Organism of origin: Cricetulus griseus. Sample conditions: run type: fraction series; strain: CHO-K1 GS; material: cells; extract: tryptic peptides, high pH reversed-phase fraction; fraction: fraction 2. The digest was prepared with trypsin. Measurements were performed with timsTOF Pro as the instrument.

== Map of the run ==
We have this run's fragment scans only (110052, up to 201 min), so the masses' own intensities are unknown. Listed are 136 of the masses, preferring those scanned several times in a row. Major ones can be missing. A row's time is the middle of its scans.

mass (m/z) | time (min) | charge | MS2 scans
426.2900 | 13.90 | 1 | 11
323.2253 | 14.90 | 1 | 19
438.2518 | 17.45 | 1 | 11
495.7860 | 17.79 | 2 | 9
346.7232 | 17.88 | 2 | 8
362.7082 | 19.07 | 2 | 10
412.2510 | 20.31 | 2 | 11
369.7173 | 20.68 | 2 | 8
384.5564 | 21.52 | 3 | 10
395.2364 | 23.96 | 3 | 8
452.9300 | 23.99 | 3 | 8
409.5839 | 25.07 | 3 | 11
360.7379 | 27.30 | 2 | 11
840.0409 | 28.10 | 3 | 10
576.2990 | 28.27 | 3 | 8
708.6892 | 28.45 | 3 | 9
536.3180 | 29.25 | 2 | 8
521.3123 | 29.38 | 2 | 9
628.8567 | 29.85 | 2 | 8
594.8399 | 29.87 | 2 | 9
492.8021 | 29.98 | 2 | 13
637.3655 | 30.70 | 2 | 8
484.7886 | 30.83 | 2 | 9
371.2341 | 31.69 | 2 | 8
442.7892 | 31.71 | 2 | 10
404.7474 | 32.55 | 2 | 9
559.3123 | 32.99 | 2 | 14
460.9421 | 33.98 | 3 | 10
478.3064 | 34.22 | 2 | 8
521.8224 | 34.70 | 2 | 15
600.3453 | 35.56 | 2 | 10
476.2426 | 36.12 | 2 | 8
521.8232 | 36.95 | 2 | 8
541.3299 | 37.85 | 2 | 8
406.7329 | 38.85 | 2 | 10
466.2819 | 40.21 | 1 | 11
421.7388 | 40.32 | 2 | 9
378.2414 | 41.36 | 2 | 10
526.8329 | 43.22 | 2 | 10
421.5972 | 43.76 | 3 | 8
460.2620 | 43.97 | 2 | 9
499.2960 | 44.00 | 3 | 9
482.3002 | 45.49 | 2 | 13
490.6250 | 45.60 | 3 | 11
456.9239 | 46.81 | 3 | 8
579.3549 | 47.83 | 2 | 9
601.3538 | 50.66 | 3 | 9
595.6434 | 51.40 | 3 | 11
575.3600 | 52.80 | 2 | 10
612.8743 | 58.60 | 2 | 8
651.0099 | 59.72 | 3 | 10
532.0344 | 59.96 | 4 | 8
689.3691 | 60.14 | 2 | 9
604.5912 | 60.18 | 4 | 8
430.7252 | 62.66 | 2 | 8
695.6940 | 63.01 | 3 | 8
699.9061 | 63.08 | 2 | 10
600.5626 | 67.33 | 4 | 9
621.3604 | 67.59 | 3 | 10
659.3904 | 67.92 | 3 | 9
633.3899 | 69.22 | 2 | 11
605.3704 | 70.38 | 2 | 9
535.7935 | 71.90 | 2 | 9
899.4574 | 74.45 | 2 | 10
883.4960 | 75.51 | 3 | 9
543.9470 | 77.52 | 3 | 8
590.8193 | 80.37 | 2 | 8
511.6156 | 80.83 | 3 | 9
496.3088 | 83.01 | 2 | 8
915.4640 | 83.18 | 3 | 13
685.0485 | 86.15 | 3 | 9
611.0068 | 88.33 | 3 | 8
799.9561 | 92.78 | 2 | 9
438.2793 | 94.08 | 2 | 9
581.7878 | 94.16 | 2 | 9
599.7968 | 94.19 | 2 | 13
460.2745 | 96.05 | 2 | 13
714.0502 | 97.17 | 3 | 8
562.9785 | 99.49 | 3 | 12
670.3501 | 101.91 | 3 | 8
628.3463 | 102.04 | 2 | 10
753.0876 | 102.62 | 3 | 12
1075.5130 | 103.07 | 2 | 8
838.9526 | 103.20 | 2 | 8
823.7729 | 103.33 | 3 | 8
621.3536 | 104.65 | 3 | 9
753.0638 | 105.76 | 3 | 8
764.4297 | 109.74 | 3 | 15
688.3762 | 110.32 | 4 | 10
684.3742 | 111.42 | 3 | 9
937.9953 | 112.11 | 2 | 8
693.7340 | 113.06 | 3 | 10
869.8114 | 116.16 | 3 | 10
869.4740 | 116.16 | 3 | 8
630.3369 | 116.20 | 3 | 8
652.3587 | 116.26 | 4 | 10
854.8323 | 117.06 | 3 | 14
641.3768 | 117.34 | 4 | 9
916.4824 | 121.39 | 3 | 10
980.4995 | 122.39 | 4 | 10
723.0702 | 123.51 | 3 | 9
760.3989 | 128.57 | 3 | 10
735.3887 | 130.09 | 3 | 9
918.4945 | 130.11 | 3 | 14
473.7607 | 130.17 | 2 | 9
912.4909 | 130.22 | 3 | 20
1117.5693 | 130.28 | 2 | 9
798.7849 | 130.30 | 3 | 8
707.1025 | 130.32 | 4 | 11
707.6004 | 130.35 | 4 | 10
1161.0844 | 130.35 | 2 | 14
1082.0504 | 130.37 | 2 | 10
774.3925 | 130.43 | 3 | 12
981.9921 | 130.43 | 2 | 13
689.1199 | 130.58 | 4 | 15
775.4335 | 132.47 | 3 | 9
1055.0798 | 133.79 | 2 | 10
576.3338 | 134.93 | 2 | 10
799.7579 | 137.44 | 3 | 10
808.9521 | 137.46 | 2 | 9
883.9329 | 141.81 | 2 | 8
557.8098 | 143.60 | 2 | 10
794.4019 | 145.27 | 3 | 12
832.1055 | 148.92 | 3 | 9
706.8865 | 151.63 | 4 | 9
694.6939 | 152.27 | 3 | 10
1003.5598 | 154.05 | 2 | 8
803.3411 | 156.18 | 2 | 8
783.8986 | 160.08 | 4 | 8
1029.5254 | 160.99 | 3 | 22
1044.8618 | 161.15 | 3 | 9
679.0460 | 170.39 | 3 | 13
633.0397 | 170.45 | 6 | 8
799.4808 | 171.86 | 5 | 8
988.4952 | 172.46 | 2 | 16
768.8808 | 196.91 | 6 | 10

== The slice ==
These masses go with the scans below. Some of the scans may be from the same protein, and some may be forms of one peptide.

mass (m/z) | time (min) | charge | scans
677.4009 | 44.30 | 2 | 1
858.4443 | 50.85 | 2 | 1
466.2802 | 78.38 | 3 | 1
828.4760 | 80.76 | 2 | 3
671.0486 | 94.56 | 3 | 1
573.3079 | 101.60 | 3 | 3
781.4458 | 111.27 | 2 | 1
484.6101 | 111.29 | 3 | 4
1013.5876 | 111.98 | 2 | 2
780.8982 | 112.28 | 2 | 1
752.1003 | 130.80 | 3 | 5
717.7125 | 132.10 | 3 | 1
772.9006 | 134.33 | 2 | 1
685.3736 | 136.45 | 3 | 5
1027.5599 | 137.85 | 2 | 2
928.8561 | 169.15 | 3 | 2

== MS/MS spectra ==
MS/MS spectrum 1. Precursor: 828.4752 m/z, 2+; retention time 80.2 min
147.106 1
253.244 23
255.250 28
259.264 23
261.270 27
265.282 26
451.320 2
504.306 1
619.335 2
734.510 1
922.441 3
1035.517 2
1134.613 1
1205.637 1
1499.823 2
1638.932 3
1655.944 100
Rank 1: [TMTpro]-AQDSTDLVAK[TMTpro] (90%)
From: T-complex protein 1 subunit alpha (TCP1, P18279)
Ions assigned:
147.106 1 ?
253.244 23 ?
255.250 28 ?
259.264 23 ?
261.270 27 ?
265.282 26 ?
451.320 2 y1
504.306 1 b2
619.335 2 b3
734.510 1 y4
922.441 3 b6
1035.517 2 b7
1134.613 1 b8
1205.637 1 b9
1499.823 2 ?
1638.932 3 ?
1655.944 100 precursor

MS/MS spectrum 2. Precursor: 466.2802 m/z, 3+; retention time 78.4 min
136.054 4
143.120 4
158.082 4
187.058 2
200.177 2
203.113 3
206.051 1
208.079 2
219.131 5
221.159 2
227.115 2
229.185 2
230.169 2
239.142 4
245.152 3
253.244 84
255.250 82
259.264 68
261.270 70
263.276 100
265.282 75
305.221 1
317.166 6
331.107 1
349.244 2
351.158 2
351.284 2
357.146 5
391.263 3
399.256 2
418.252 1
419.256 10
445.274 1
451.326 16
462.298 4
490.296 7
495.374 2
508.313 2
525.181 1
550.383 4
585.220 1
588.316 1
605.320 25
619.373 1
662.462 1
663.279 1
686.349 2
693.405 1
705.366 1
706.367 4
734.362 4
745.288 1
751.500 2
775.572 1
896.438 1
Rank 1: [TMTpro]-NADELVK[TMTpro] (90%)
From: T-complex protein 1 subunit alpha (TCP1, P18279)
Ions assigned:
136.054 4 ?
143.120 4 ?
158.082 4 ?
187.058 2 ?
200.177 2 ?
203.113 3 ?
206.051 1 ?
208.079 2 ?
219.131 5 ?
221.159 2 ?
227.115 2 ?
229.185 2 ?
230.169 2 ?
239.142 4 ?
245.152 3 ?
253.244 84 ?
255.250 82 ?
259.264 68 ?
261.270 70 ?
263.276 100 ?
265.282 75 ?
305.221 1 ?
317.166 6 ?
331.107 1 ?
349.244 2 ?
351.158 2 ?
351.284 2 ?
357.146 5 ?
391.263 3 a1
399.256 2 ?
418.252 1 ?
419.256 10 b1
445.274 1 y5-H2O²⁺
451.326 16 y1
462.298 4 a2
490.296 7 b2
495.374 2 ?
508.313 2 ?
525.181 1 ?
550.383 4 y2
585.220 1 ?
588.316 1 ?
605.320 25 b3
619.373 1 ?
662.462 1 ?
663.279 1 ?
686.349 2 ?
693.405 1 ?
705.366 1 ?
706.367 4 a4
734.362 4 b4
745.288 1 ?
751.500 2 ?
775.572 1 ?
896.438 1 ?

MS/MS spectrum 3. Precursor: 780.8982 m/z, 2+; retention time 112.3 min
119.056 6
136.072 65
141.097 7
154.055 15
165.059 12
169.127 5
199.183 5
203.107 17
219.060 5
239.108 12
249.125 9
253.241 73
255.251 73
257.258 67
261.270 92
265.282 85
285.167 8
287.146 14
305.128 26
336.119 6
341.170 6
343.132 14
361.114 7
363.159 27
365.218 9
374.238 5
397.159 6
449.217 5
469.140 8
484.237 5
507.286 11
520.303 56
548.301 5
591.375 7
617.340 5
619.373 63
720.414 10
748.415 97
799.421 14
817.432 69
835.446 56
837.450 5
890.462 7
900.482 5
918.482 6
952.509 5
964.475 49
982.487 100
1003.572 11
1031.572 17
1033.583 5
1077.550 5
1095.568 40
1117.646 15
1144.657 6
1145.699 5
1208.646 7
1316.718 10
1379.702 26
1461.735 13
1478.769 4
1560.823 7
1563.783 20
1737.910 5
Rank 1: [TMTpro]-SQVESM[Oxidation]LINGY (99%)
From: T-complex protein 1 subunit alpha (TCP1, P18279)
Ions assigned:
119.056 6 ?
136.072 65 ?
141.097 7 ?
154.055 15 ?
165.059 12 ?
169.127 5 ?
199.183 5 ?
203.107 17 ?
219.060 5 ?
239.108 12 ?
249.125 9 ?
253.241 73 ?
255.251 73 ?
257.258 67 ?
261.270 92 ?
265.282 85 ?
285.167 8 ?
287.146 14 ?
305.128 26 ?
336.119 6 y3-NH3
341.170 6 ?
343.132 14 ?
361.114 7 ?
363.159 27 ?
365.218 9 ?
374.238 5 ?
397.159 6 ?
449.217 5 ?
469.140 8 ?
484.237 5 ?
507.286 11 ?
520.303 56 b2
548.301 5 ?
591.375 7 a3
617.340 5 ?
619.373 63 b3
720.414 10 ?
748.415 97 b4
799.421 14 ?
817.432 69 b5-H2O
835.446 56 b5
837.450 5 ?
890.462 7 ?
900.482 5 ?
918.482 6 b6-CH4SO
952.509 5 ?
964.475 49 b6-H2O
982.487 100 b6
1003.572 11 ?
1031.572 17 b7-CH4SO
1033.583 5 ?
1077.550 5 b7-H2O
1095.568 40 b7
1117.646 15 ?
1144.657 6 b8-CH4SO
1145.699 5 ?
1208.646 7 b8
1316.718 10 ?
1379.702 26 b10
1461.735 13 ?
1478.769 4 ?
1560.823 7 ?
1563.783 20 ?
1737.910 5 ?

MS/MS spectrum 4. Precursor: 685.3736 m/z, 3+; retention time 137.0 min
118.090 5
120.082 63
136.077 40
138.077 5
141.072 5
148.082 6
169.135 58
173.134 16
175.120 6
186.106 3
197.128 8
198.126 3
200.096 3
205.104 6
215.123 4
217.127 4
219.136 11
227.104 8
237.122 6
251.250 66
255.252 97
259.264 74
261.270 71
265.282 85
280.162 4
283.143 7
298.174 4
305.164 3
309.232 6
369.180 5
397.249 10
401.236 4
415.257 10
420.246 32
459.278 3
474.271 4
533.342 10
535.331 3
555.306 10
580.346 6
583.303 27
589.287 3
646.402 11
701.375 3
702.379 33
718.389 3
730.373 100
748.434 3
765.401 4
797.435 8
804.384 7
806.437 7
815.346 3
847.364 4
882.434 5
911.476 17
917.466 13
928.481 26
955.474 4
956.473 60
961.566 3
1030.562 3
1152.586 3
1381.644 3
Rank 1: [TMTpro]-YISENLIINTDELGR (90%)
From: T-complex protein 1 subunit alpha (TCP1, P18279)
Ions assigned:
118.090 5 ?
120.082 63 ?
136.077 40 Y immonium
138.077 5 ?
141.072 5 ?
148.082 6 ?
169.135 58 ?
173.134 16 ?
175.120 6 y1
186.106 3 ?
197.128 8 ?
198.126 3 ?
200.096 3 ?
205.104 6 ?
215.123 4 ?
217.127 4 ?
219.136 11 ?
227.104 8 ?
237.122 6 ?
251.250 66 ?
255.252 97 ?
259.264 74 ?
261.270 71 ?
265.282 85 ?
280.162 4 ?
283.143 7 ?
298.174 4 ?
305.164 3 ?
309.232 6 ?
369.180 5 ?
397.249 10 ?
401.236 4 ?
415.257 10 ?
420.246 32 ?
459.278 3 ?
474.271 4 y4
533.342 10 ?
535.331 3 ?
555.306 10 ?
580.346 6 ?
583.303 27 ?
589.287 3 y5
646.402 11 ?
701.375 3 ?
702.379 33 ?
718.389 3 ?
730.373 100 ?
748.434 3 ?
765.401 4 ?
797.435 8 b4
804.384 7 y7
806.437 7 ?
815.346 3 ?
847.364 4 ?
882.434 5 ?
911.476 17 b5
917.466 13 y8
928.481 26 ?
955.474 4 ?
956.473 60 ?
961.566 3 ?
1030.562 3 y9
1152.586 3 ?
1381.644 3 ?

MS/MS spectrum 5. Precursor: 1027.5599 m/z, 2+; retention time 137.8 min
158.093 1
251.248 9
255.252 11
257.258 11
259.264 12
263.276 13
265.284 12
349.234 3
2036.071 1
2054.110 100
Rank 1: [TMTpro]-YISENLIINTDELGR (60%); or something unlisted (40%)
From: T-complex protein 1 subunit alpha (TCP1, P18279), if the peptide is right
Ions assigned:
158.093 1 y1-NH3
251.248 9 ?
255.252 11 ?
257.258 11 ?
259.264 12 ?
263.276 13 ?
265.284 12 ?
349.234 3 ?
2036.071 1 ?
2054.110 100 precursor

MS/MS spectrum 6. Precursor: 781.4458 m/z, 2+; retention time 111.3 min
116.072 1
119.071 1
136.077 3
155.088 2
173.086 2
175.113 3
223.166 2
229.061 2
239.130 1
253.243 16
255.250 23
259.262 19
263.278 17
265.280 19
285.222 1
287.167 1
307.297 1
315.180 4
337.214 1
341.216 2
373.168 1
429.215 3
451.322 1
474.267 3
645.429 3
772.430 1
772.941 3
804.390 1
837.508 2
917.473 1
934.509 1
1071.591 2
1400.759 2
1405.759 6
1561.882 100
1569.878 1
Compared with scan 4, the neutral mass is about 492.22 Da lighter. Shared peaks include that scan's y4, y7 and y8.
Rank 1: [TMTpro]-NLIINTDELGR (65%); or something unlisted (35%)
From: T-complex protein 1 subunit alpha (TCP1, P18279), if the peptide is right
Ions assigned:
116.072 1 ?
119.071 1 ?
136.077 3 ?
155.088 2 ?
173.086 2 ?
175.113 3 ?
223.166 2 ?
229.061 2 ?
239.130 1 ?
253.243 16 ?
255.250 23 ?
259.262 19 ?
263.278 17 ?
265.280 19 ?
285.222 1 ?
287.167 1 ?
307.297 1 ?
315.180 4 ?
337.214 1 ?
341.216 2 ?
373.168 1 ?
429.215 3 ?
451.322 1 ?
474.267 3 y4
645.429 3 b3
772.430 1 precursor-H2O²⁺
772.941 3 precursor-NH3²⁺
804.390 1 y7
837.508 2 ?
917.473 1 y8
934.509 1 ?
1071.591 2 b7-NH3
1400.759 2 ?
1405.759 6 ?
1561.882 100 precursor
1569.878 1 ?

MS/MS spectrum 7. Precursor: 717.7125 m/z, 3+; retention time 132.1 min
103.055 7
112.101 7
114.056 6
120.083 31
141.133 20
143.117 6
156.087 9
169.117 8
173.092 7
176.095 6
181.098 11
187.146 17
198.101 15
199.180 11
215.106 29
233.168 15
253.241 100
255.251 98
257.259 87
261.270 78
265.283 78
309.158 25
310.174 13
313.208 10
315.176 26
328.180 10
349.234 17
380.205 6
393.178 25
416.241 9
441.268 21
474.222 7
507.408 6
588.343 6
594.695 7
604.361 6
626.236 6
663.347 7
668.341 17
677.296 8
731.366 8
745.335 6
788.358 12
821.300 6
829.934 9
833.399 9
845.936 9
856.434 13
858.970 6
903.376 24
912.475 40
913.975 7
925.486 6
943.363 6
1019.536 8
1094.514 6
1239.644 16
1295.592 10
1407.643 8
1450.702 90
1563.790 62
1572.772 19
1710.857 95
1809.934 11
Rank 1: [Acetyl]-ATLIFIDK[TMTpro]DNEEPGSR (99%)
From: Securin (Pttg1, G3HDY0)
Ions assigned:
103.055 7 ?
112.101 7 ?
114.056 6 b1
120.083 31 F immonium
141.133 20 ?
143.117 6 ?
156.087 9 ?
169.117 8 ?
173.092 7 ?
176.095 6 ?
181.098 11 ?
187.146 17 ?
198.101 15 ?
199.180 11 ?
215.106 29 b2
233.168 15 ?
253.241 100 ?
255.251 98 ?
257.259 87 ?
261.270 78 ?
265.283 78 ?
309.158 25 ?
310.174 13 b3-H2O
313.208 10 ?
315.176 26 ?
328.180 10 ?
349.234 17 ?
380.205 6 ?
393.178 25 ?
416.241 9 ?
441.268 21 b4
474.222 7 ?
507.408 6 ?
588.343 6 b5
594.695 7 ?
604.361 6 ?
626.236 6 ?
663.347 7 ?
668.341 17 y9²⁺
677.296 8 ?
731.366 8 ?
745.335 6 ?
788.358 12 y7
821.300 6 ?
829.934 9 ?
833.399 9 ?
845.936 9 ?
856.434 13 ?
858.970 6 ?
903.376 24 y8
912.475 40 y13²⁺
913.975 7 ?
925.486 6 ?
943.363 6 ?
1019.536 8 y15²⁺
1094.514 6 ?
1239.644 16 ?
1295.592 10 ?
1407.643 8 ?
1450.702 90 y10
1563.790 62 y11
1572.772 19 ?
1710.857 95 y12
1809.934 11 ?

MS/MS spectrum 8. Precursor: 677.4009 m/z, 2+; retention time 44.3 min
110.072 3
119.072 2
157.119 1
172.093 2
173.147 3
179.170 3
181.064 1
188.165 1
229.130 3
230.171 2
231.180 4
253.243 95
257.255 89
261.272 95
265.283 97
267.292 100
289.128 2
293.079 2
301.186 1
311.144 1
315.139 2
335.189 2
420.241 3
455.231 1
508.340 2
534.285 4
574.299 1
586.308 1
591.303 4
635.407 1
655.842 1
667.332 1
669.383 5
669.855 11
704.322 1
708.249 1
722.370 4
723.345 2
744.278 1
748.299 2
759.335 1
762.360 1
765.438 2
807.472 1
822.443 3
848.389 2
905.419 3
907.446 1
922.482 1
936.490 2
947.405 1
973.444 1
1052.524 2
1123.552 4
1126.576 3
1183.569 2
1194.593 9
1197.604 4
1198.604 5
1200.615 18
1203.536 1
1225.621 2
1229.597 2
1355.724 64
Rank 1: no reliable match

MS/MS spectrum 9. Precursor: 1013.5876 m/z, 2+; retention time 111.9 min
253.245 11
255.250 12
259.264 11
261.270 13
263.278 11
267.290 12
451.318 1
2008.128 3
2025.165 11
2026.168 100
Rank 1: [TMTpro]-GDVTITNDGATILK[TMTpro] (60%); or something unlisted (40%)
From: T-complex protein 1 subunit alpha (TCP1, P18279), if the peptide is right
Ions assigned:
253.245 11 ?
255.250 12 ?
259.264 11 ?
261.270 13 ?
263.278 11 ?
267.290 12 ?
451.318 1 y1
2008.128 3 ?
2025.165 11 ?
2026.168 100 precursor

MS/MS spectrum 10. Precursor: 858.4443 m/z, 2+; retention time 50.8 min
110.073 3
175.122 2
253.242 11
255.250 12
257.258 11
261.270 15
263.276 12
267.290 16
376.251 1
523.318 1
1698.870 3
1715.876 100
Rank 1: [TMTpro]-AFHNEAQVNPER (90%)
From: T-complex protein 1 subunit alpha (TCP1, P18279)
Ions assigned:
110.073 3 H immonium
175.122 2 y1
253.242 11 ?
255.250 12 ?
257.258 11 ?
261.270 15 ?
263.276 12 ?
267.290 16 ?
376.251 1 b1
523.318 1 b2
1698.870 3 ?
1715.876 100 precursor

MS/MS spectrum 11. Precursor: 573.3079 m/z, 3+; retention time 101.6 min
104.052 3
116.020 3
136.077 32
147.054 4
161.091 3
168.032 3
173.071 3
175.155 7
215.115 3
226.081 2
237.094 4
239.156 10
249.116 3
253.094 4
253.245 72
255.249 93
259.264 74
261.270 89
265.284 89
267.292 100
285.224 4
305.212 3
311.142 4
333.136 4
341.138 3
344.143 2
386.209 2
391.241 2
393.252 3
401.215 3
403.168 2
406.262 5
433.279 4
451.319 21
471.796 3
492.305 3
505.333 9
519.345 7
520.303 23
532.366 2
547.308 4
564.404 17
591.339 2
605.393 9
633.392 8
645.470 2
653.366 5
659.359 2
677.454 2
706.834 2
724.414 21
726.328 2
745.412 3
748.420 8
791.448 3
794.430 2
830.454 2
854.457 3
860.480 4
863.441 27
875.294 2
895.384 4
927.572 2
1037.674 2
Rank 1: [TMTpro]-TGGIDDMC[Carbamidomethyl]LK[TMTpro] (90%)
From: T-complex protein 1 subunit alpha (TCP1, P18279)
Ions assigned:
104.052 3 M immonium
116.020 3 ?
136.077 32 ?
147.054 4 ?
161.091 3 ?
168.032 3 ?
173.071 3 ?
175.155 7 ?
215.115 3 ?
226.081 2 ?
237.094 4 ?
239.156 10 ?
249.116 3 ?
253.094 4 ?
253.245 72 ?
255.249 93 ?
259.264 74 ?
261.270 89 ?
265.284 89 ?
267.292 100 ?
285.224 4 ?
305.212 3 cleaved tag
311.142 4 ?
333.136 4 ?
341.138 3 ?
344.143 2 ?
386.209 2 ?
391.241 2 ?
393.252 3 ?
401.215 3 ?
403.168 2 ?
406.262 5 b1
433.279 4 ?
451.319 21 y1
471.796 3 ?
492.305 3 a3
505.333 9 ?
519.345 7 ?
520.303 23 b3
532.366 2 ?
547.308 4 ?
564.404 17 y2
591.339 2 ?
605.393 9 a4
633.392 8 b4
645.470 2 ?
653.366 5 ?
659.359 2 ?
677.454 2 ?
706.834 2 ?
724.414 21 ?
726.328 2 ?
745.412 3 ?
748.420 8 b5
791.448 3 ?
794.430 2 ?
830.454 2 ?
854.457 3 ?
860.480 4 ?
863.441 27 b6
875.294 2 ?
895.384 4 ?
927.572 2 ?
1037.674 2 ?

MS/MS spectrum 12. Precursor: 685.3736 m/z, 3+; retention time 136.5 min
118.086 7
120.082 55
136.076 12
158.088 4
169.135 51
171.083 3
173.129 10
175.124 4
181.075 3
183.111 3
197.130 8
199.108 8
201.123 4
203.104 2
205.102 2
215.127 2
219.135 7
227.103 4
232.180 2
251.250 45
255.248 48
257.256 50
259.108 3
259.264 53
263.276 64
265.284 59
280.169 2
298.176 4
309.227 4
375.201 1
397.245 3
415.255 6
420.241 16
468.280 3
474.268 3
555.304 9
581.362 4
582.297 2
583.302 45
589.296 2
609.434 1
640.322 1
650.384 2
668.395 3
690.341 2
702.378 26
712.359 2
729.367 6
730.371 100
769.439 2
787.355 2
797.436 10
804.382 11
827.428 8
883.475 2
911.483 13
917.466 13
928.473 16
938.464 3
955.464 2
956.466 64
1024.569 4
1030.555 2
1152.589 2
The same precursor as scan 4. The peaks in common include scan 4's b4, b5, y4, y5, y7, y8 and y9.
Rank 1: [TMTpro]-YISENLIINTDELGR (90%)
From: T-complex protein 1 subunit alpha (TCP1, P18279)
Ions assigned:
118.086 7 ?
120.082 55 ?
136.076 12 Y immonium
158.088 4 ?
169.135 51 ?
171.083 3 ?
173.129 10 ?
175.124 4 ?
181.075 3 ?
183.111 3 ?
197.130 8 ?
199.108 8 ?
201.123 4 ?
203.104 2 ?
205.102 2 ?
215.127 2 ?
219.135 7 ?
227.103 4 ?
232.180 2 ?
251.250 45 ?
255.248 48 ?
257.256 50 ?
259.108 3 ?
259.264 53 ?
263.276 64 ?
265.284 59 ?
280.169 2 ?
298.176 4 ?
309.227 4 ?
375.201 1 ?
397.245 3 ?
415.255 6 ?
420.241 16 ?
468.280 3 b1
474.268 3 y4
555.304 9 ?
581.362 4 b2
582.297 2 ?
583.302 45 ?
589.296 2 y5
609.434 1 ?
640.322 1 ?
650.384 2 b3-H2O
668.395 3 b3
690.341 2 y6
702.378 26 ?
712.359 2 ?
729.367 6 ?
730.371 100 ?
769.439 2 a4
787.355 2 y7-NH3
797.436 10 b4
804.382 11 y7
827.428 8 ?
883.475 2 ?
911.483 13 b5
917.466 13 y8
928.473 16 ?
938.464 3 ?
955.464 2 ?
956.466 64 ?
1024.569 4 b6
1030.555 2 y9
1152.589 2 ?

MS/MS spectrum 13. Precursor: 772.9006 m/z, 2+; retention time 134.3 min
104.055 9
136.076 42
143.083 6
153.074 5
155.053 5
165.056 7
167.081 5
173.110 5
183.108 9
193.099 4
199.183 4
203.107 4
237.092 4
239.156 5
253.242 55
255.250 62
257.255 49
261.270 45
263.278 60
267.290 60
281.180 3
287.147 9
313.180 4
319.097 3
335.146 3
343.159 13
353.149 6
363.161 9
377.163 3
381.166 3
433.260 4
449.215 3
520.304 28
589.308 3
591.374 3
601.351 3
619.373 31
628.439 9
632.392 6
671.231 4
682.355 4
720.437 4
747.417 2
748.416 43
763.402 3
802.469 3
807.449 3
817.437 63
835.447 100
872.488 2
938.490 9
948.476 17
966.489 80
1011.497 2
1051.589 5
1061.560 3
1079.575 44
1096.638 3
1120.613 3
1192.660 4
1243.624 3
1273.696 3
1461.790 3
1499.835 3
Relative to scan 3, this peptide measures about 16.00 Da lighter. Shared peaks include that scan's b2, b3, b4 and b5. Moved by the same mass: that scan's b6 to 966.49, b7 to 1079.58, b8 to 1192.66.
Rank 1: [TMTpro]-SQVESMLINGY (99%)
From: T-complex protein 1 subunit alpha (TCP1, P18279)
Ions assigned:
104.055 9 M immonium
136.076 42 Y immonium
143.083 6 ?
153.074 5 ?
155.053 5 ?
165.056 7 ?
167.081 5 ?
173.110 5 ?
183.108 9 ?
193.099 4 ?
199.183 4 ?
203.107 4 ?
237.092 4 ?
239.156 5 ?
253.242 55 ?
255.250 62 ?
257.255 49 ?
261.270 45 ?
263.278 60 ?
267.290 60 ?
281.180 3 ?
287.147 9 ?
313.180 4 ?
319.097 3 ?
335.146 3 ?
343.159 13 ?
353.149 6 y3
363.161 9 ?
377.163 3 ?
381.166 3 ?
433.260 4 ?
449.215 3 ?
520.304 28 b2
589.308 3 ?
591.374 3 a3
601.351 3 ?
619.373 31 b3
628.439 9 ?
632.392 6 ?
671.231 4 ?
682.355 4 ?
720.437 4 ?
747.417 2 ?
748.416 43 b4
763.402 3 ?
802.469 3 ?
807.449 3 a5
817.437 63 b5-H2O
835.447 100 b5
872.488 2 ?
938.490 9 a6
948.476 17 b6-H2O
966.489 80 b6
1011.497 2 ?
1051.589 5 ?
1061.560 3 b7-H2O
1079.575 44 b7
1096.638 3 ?
1120.613 3 ?
1192.660 4 b8
1243.624 3 ?
1273.696 3 ?
1461.790 3 ?
1499.835 3 ?

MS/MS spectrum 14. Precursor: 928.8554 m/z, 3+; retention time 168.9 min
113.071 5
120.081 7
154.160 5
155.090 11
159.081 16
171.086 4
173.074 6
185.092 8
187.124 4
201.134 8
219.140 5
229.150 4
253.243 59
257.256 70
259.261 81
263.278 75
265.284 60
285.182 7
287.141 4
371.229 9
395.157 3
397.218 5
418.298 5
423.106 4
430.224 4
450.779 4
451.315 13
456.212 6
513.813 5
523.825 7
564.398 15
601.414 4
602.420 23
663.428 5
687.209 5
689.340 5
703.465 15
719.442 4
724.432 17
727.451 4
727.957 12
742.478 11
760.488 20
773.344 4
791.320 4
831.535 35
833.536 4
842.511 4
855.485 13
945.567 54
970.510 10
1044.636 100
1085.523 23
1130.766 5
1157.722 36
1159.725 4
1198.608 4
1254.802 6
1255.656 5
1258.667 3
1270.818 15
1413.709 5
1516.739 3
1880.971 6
Rank 1: [TMTpro]-ILATGANVILTTGGIDDMC[Carbamidomethyl]LK[TMTpro] (99%)
From: T-complex protein 1 subunit alpha (TCP1, P18279)
Ions assigned:
113.071 5 ?
120.081 7 ?
154.160 5 ?
155.090 11 ?
159.081 16 ?
171.086 4 ?
173.074 6 ?
185.092 8 ?
187.124 4 ?
201.134 8 ?
219.140 5 ?
229.150 4 ?
253.243 59 ?
257.256 70 ?
259.261 81 ?
263.278 75 ?
265.284 60 ?
285.182 7 ?
287.141 4 ?
371.229 9 ?
395.157 3 ?
397.218 5 ?
418.298 5 b1
423.106 4 ?
430.224 4 ?
450.779 4 ?
451.315 13 y1
456.212 6 ?
513.813 5 ?
523.825 7 ?
564.398 15 y2
601.414 4 ?
602.420 23 b3
663.428 5 ?
687.209 5 ?
689.340 5 ?
703.465 15 b4
719.442 4 ?
724.432 17 y3
727.451 4 ?
727.957 12 ?
742.478 11 b5-H2O
760.488 20 b5
773.344 4 ?
791.320 4 ?
831.535 35 b6
833.536 4 ?
842.511 4 ?
855.485 13 y4
945.567 54 b7
970.510 10 y5
1044.636 100 b8
1085.523 23 y6
1130.766 5 ?
1157.722 36 b9
1159.725 4 ?
1198.608 4 y7
1254.802 6 ?
1255.656 5 y8
1258.667 3 ?
1270.818 15 b10
1413.709 5 y10
1516.739 3 ?
1880.971 6 ?

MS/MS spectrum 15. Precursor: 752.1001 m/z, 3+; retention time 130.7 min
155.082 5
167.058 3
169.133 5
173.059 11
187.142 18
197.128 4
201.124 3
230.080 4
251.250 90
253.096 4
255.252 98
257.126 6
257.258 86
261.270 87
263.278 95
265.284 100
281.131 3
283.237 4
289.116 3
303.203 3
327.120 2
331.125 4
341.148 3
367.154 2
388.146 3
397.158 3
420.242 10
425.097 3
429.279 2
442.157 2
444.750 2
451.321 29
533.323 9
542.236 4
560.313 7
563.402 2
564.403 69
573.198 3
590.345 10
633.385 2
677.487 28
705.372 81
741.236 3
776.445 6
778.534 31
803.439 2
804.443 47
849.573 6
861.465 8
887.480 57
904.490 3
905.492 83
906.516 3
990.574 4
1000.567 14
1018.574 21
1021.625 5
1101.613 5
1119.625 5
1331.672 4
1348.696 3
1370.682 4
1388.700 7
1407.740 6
Rank 1: [TMTpro]-DIGDVTITNDGATILK[TMTpro] (99%)
From: T-complex protein 1 subunit alpha (TCP1, P18279)
Ions assigned:
155.082 5 ?
167.058 3 ?
169.133 5 ?
173.059 11 ?
187.142 18 ?
197.128 4 ?
201.124 3 int VT
230.080 4 ?
251.250 90 ?
253.096 4 ?
255.252 98 ?
257.126 6 ?
257.258 86 ?
261.270 87 ?
263.278 95 ?
265.284 100 ?
281.131 3 ?
283.237 4 ?
289.116 3 ?
303.203 3 ?
327.120 2 ?
331.125 4 int TND
341.148 3 ?
367.154 2 ?
388.146 3 int TNDG
397.158 3 ?
420.242 10 b1
425.097 3 ?
429.279 2 ?
442.157 2 ?
444.750 2 ?
451.321 29 y1
533.323 9 b2
542.236 4 ?
560.313 7 ?
563.402 2 ?
564.403 69 y2
573.198 3 ?
590.345 10 b3
633.385 2 ?
677.487 28 y3
705.372 81 b4
741.236 3 ?
776.445 6 a5
778.534 31 y4
803.439 2 ?
804.443 47 b5
849.573 6 y5
861.465 8 ?
887.480 57 b6-H2O
904.490 3 ?
905.492 83 b6
906.516 3 ?
990.574 4 a7
1000.567 14 b7-H2O
1018.574 21 b7
1021.625 5 y7
1101.613 5 b8-H2O
1119.625 5 b8
1331.672 4 b10-NH3
1348.696 3 b10
1370.682 4 ?
1388.700 7 b11-NH3
1407.740 6 ?

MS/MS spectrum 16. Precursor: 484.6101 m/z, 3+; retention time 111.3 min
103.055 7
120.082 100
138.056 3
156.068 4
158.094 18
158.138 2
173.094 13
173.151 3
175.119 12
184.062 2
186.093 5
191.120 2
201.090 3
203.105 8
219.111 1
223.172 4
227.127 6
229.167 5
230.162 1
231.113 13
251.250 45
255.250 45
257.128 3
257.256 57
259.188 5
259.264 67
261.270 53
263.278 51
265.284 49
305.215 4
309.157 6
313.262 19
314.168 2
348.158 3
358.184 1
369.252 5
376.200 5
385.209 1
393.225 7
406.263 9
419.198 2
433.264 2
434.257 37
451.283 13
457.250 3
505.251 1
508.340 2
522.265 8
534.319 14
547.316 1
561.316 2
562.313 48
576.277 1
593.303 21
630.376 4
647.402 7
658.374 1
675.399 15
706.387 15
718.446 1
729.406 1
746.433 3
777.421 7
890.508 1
Rank 1: [TMTpro]-EQLAIAEFAR (99%)
From: T-complex protein 1 subunit alpha (TCP1, P18279)
Ions assigned:
103.055 7 ?
120.082 100 F immonium
138.056 3 ?
156.068 4 ?
158.094 18 y1-NH3
158.138 2 ?
173.094 13 ?
173.151 3 ?
175.119 12 y1
184.062 2 ?
186.093 5 ?
191.120 2 ?
201.090 3 ?
203.105 8 ?
219.111 1 ?
223.172 4 ?
227.127 6 ?
229.167 5 ?
230.162 1 ?
231.113 13 ?
251.250 45 ?
255.250 45 ?
257.128 3 ?
257.256 57 ?
259.188 5 ?
259.264 67 ?
261.270 53 ?
263.278 51 ?
265.284 49 ?
305.215 4 cleaved tag
309.157 6 ?
313.262 19 ?
314.168 2 int IAE
348.158 3 ?
358.184 1 ?
369.252 5 int LAIA
376.200 5 y3-NH3
385.209 1 int AIAE
393.225 7 y3
406.263 9 a1
419.198 2 ?
433.264 2 ?
434.257 37 b1
451.283 13 ?
457.250 3 ?
505.251 1 ?
508.340 2 ?
522.265 8 y4
534.319 14 a2
547.316 1 ?
561.316 2 ?
562.313 48 b2
576.277 1 y5-NH3
593.303 21 y5
630.376 4 ?
647.402 7 a3
658.374 1 b3-NH3
675.399 15 b3
706.387 15 y6
718.446 1 ?
729.406 1 b4-NH3
746.433 3 b4
777.421 7 y7
890.508 1 y8

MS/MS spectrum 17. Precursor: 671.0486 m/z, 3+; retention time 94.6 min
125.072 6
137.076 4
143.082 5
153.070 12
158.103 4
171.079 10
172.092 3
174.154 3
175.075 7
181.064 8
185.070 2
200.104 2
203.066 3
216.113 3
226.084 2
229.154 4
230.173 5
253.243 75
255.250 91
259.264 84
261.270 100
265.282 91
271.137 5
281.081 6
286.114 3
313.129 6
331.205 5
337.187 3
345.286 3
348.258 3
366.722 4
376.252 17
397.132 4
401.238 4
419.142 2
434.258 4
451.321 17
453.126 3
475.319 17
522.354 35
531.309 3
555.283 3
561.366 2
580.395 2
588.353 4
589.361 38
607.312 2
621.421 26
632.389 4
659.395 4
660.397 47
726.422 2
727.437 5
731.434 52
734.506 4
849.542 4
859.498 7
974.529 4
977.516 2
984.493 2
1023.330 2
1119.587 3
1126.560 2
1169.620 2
Relative to scan 1, the neutral mass is about 355.19 Da heavier. Shared peaks include that scan's y1 and y4. Moved by the same mass: scan 1's b2 to 859.50 (b6 here), b3 to 974.53 (b7 here).
Rank 1: [TMTpro]-AVNAAQDSTDLVAK[TMTpro] (99%)
From: T-complex protein 1 subunit alpha (TCP1, P18279)
Ions assigned:
125.072 6 ?
137.076 4 ?
143.082 5 ?
153.070 12 ?
158.103 4 ?
171.079 10 ?
172.092 3 ?
174.154 3 ?
175.075 7 ?
181.064 8 ?
185.070 2 ?
200.104 2 ?
203.066 3 ?
216.113 3 ?
226.084 2 ?
229.154 4 ?
230.173 5 ?
253.243 75 ?
255.250 91 ?
259.264 84 ?
261.270 100 ?
265.282 91 ?
271.137 5 int AAQ
281.081 6 ?
286.114 3 ?
313.129 6 ?
331.205 5 ?
337.187 3 ?
345.286 3 ?
348.258 3 a1
366.722 4 ?
376.252 17 b1
397.132 4 ?
401.238 4 ?
419.142 2 int DSTD
434.258 4 ?
451.321 17 y1
453.126 3 ?
475.319 17 b2
522.354 35 y2
531.309 3 ?
555.283 3 ?
561.366 2 a3
580.395 2 ?
588.353 4 ?
589.361 38 b3
607.312 2 ?
621.421 26 y3
632.389 4 ?
659.395 4 ?
660.397 47 b4
726.422 2 ?
727.437 5 ?
731.434 52 b5
734.506 4 y4
849.542 4 y5
859.498 7 b6
974.529 4 b7
977.516 2 ?
984.493 2 ?
1023.330 2 ?
1119.587 3 ?
1126.560 2 ?
1169.620 2 ?

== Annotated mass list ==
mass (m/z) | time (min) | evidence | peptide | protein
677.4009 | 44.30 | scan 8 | not assigned | -
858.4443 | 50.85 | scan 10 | [TMTpro]-AFHNEAQVNPER | TCP1
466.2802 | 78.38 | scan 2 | [TMTpro]-NADELVK[TMTpro] | TCP1
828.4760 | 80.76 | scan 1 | [TMTpro]-AQDSTDLVAK[TMTpro] | TCP1
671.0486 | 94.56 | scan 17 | [TMTpro]-AVNAAQDSTDLVAK[TMTpro] | TCP1
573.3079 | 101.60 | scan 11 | [TMTpro]-TGGIDDMC[Carbamidomethyl]LK[TMTpro] | TCP1
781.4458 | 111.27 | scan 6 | [TMTpro]-NLIINTDELGR (uncertain) | TCP1, if the peptide is right
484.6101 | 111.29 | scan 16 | [TMTpro]-EQLAIAEFAR | TCP1
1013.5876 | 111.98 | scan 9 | [TMTpro]-GDVTITNDGATILK[TMTpro] (uncertain) | TCP1, if the peptide is right
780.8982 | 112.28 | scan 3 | [TMTpro]-SQVESM[Oxidation]LINGY | TCP1
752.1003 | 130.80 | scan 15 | [TMTpro]-DIGDVTITNDGATILK[TMTpro] | TCP1
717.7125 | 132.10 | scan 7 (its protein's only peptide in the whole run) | [Acetyl]-ATLIFIDK[TMTpro]DNEEPGSR | Pttg1 (rests on one peptide)
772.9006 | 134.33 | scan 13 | [TMTpro]-SQVESMLINGY | TCP1
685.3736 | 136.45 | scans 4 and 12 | [TMTpro]-YISENLIINTDELGR | TCP1
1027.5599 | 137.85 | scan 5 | [TMTpro]-YISENLIINTDELGR (uncertain) | TCP1, if the peptide is right
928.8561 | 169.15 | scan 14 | [TMTpro]-ILATGANVILTTGGIDDMC[Carbamidomethyl]LK[TMTpro] | TCP1

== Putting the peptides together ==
- Scans 1, 2, 3, 4, 10, 11, 12, 13, 14, 15, 16 and 17: 10 peptides of T-complex protein 1 subunit alpha (TCP1, P18279). These scans cover residues 48-63, 103-109, 131-145, 204-214, 278-298, 434-443, 453-466 and 469-480 of its 556 residues. Scans 5, 6 and 9 may belong here too.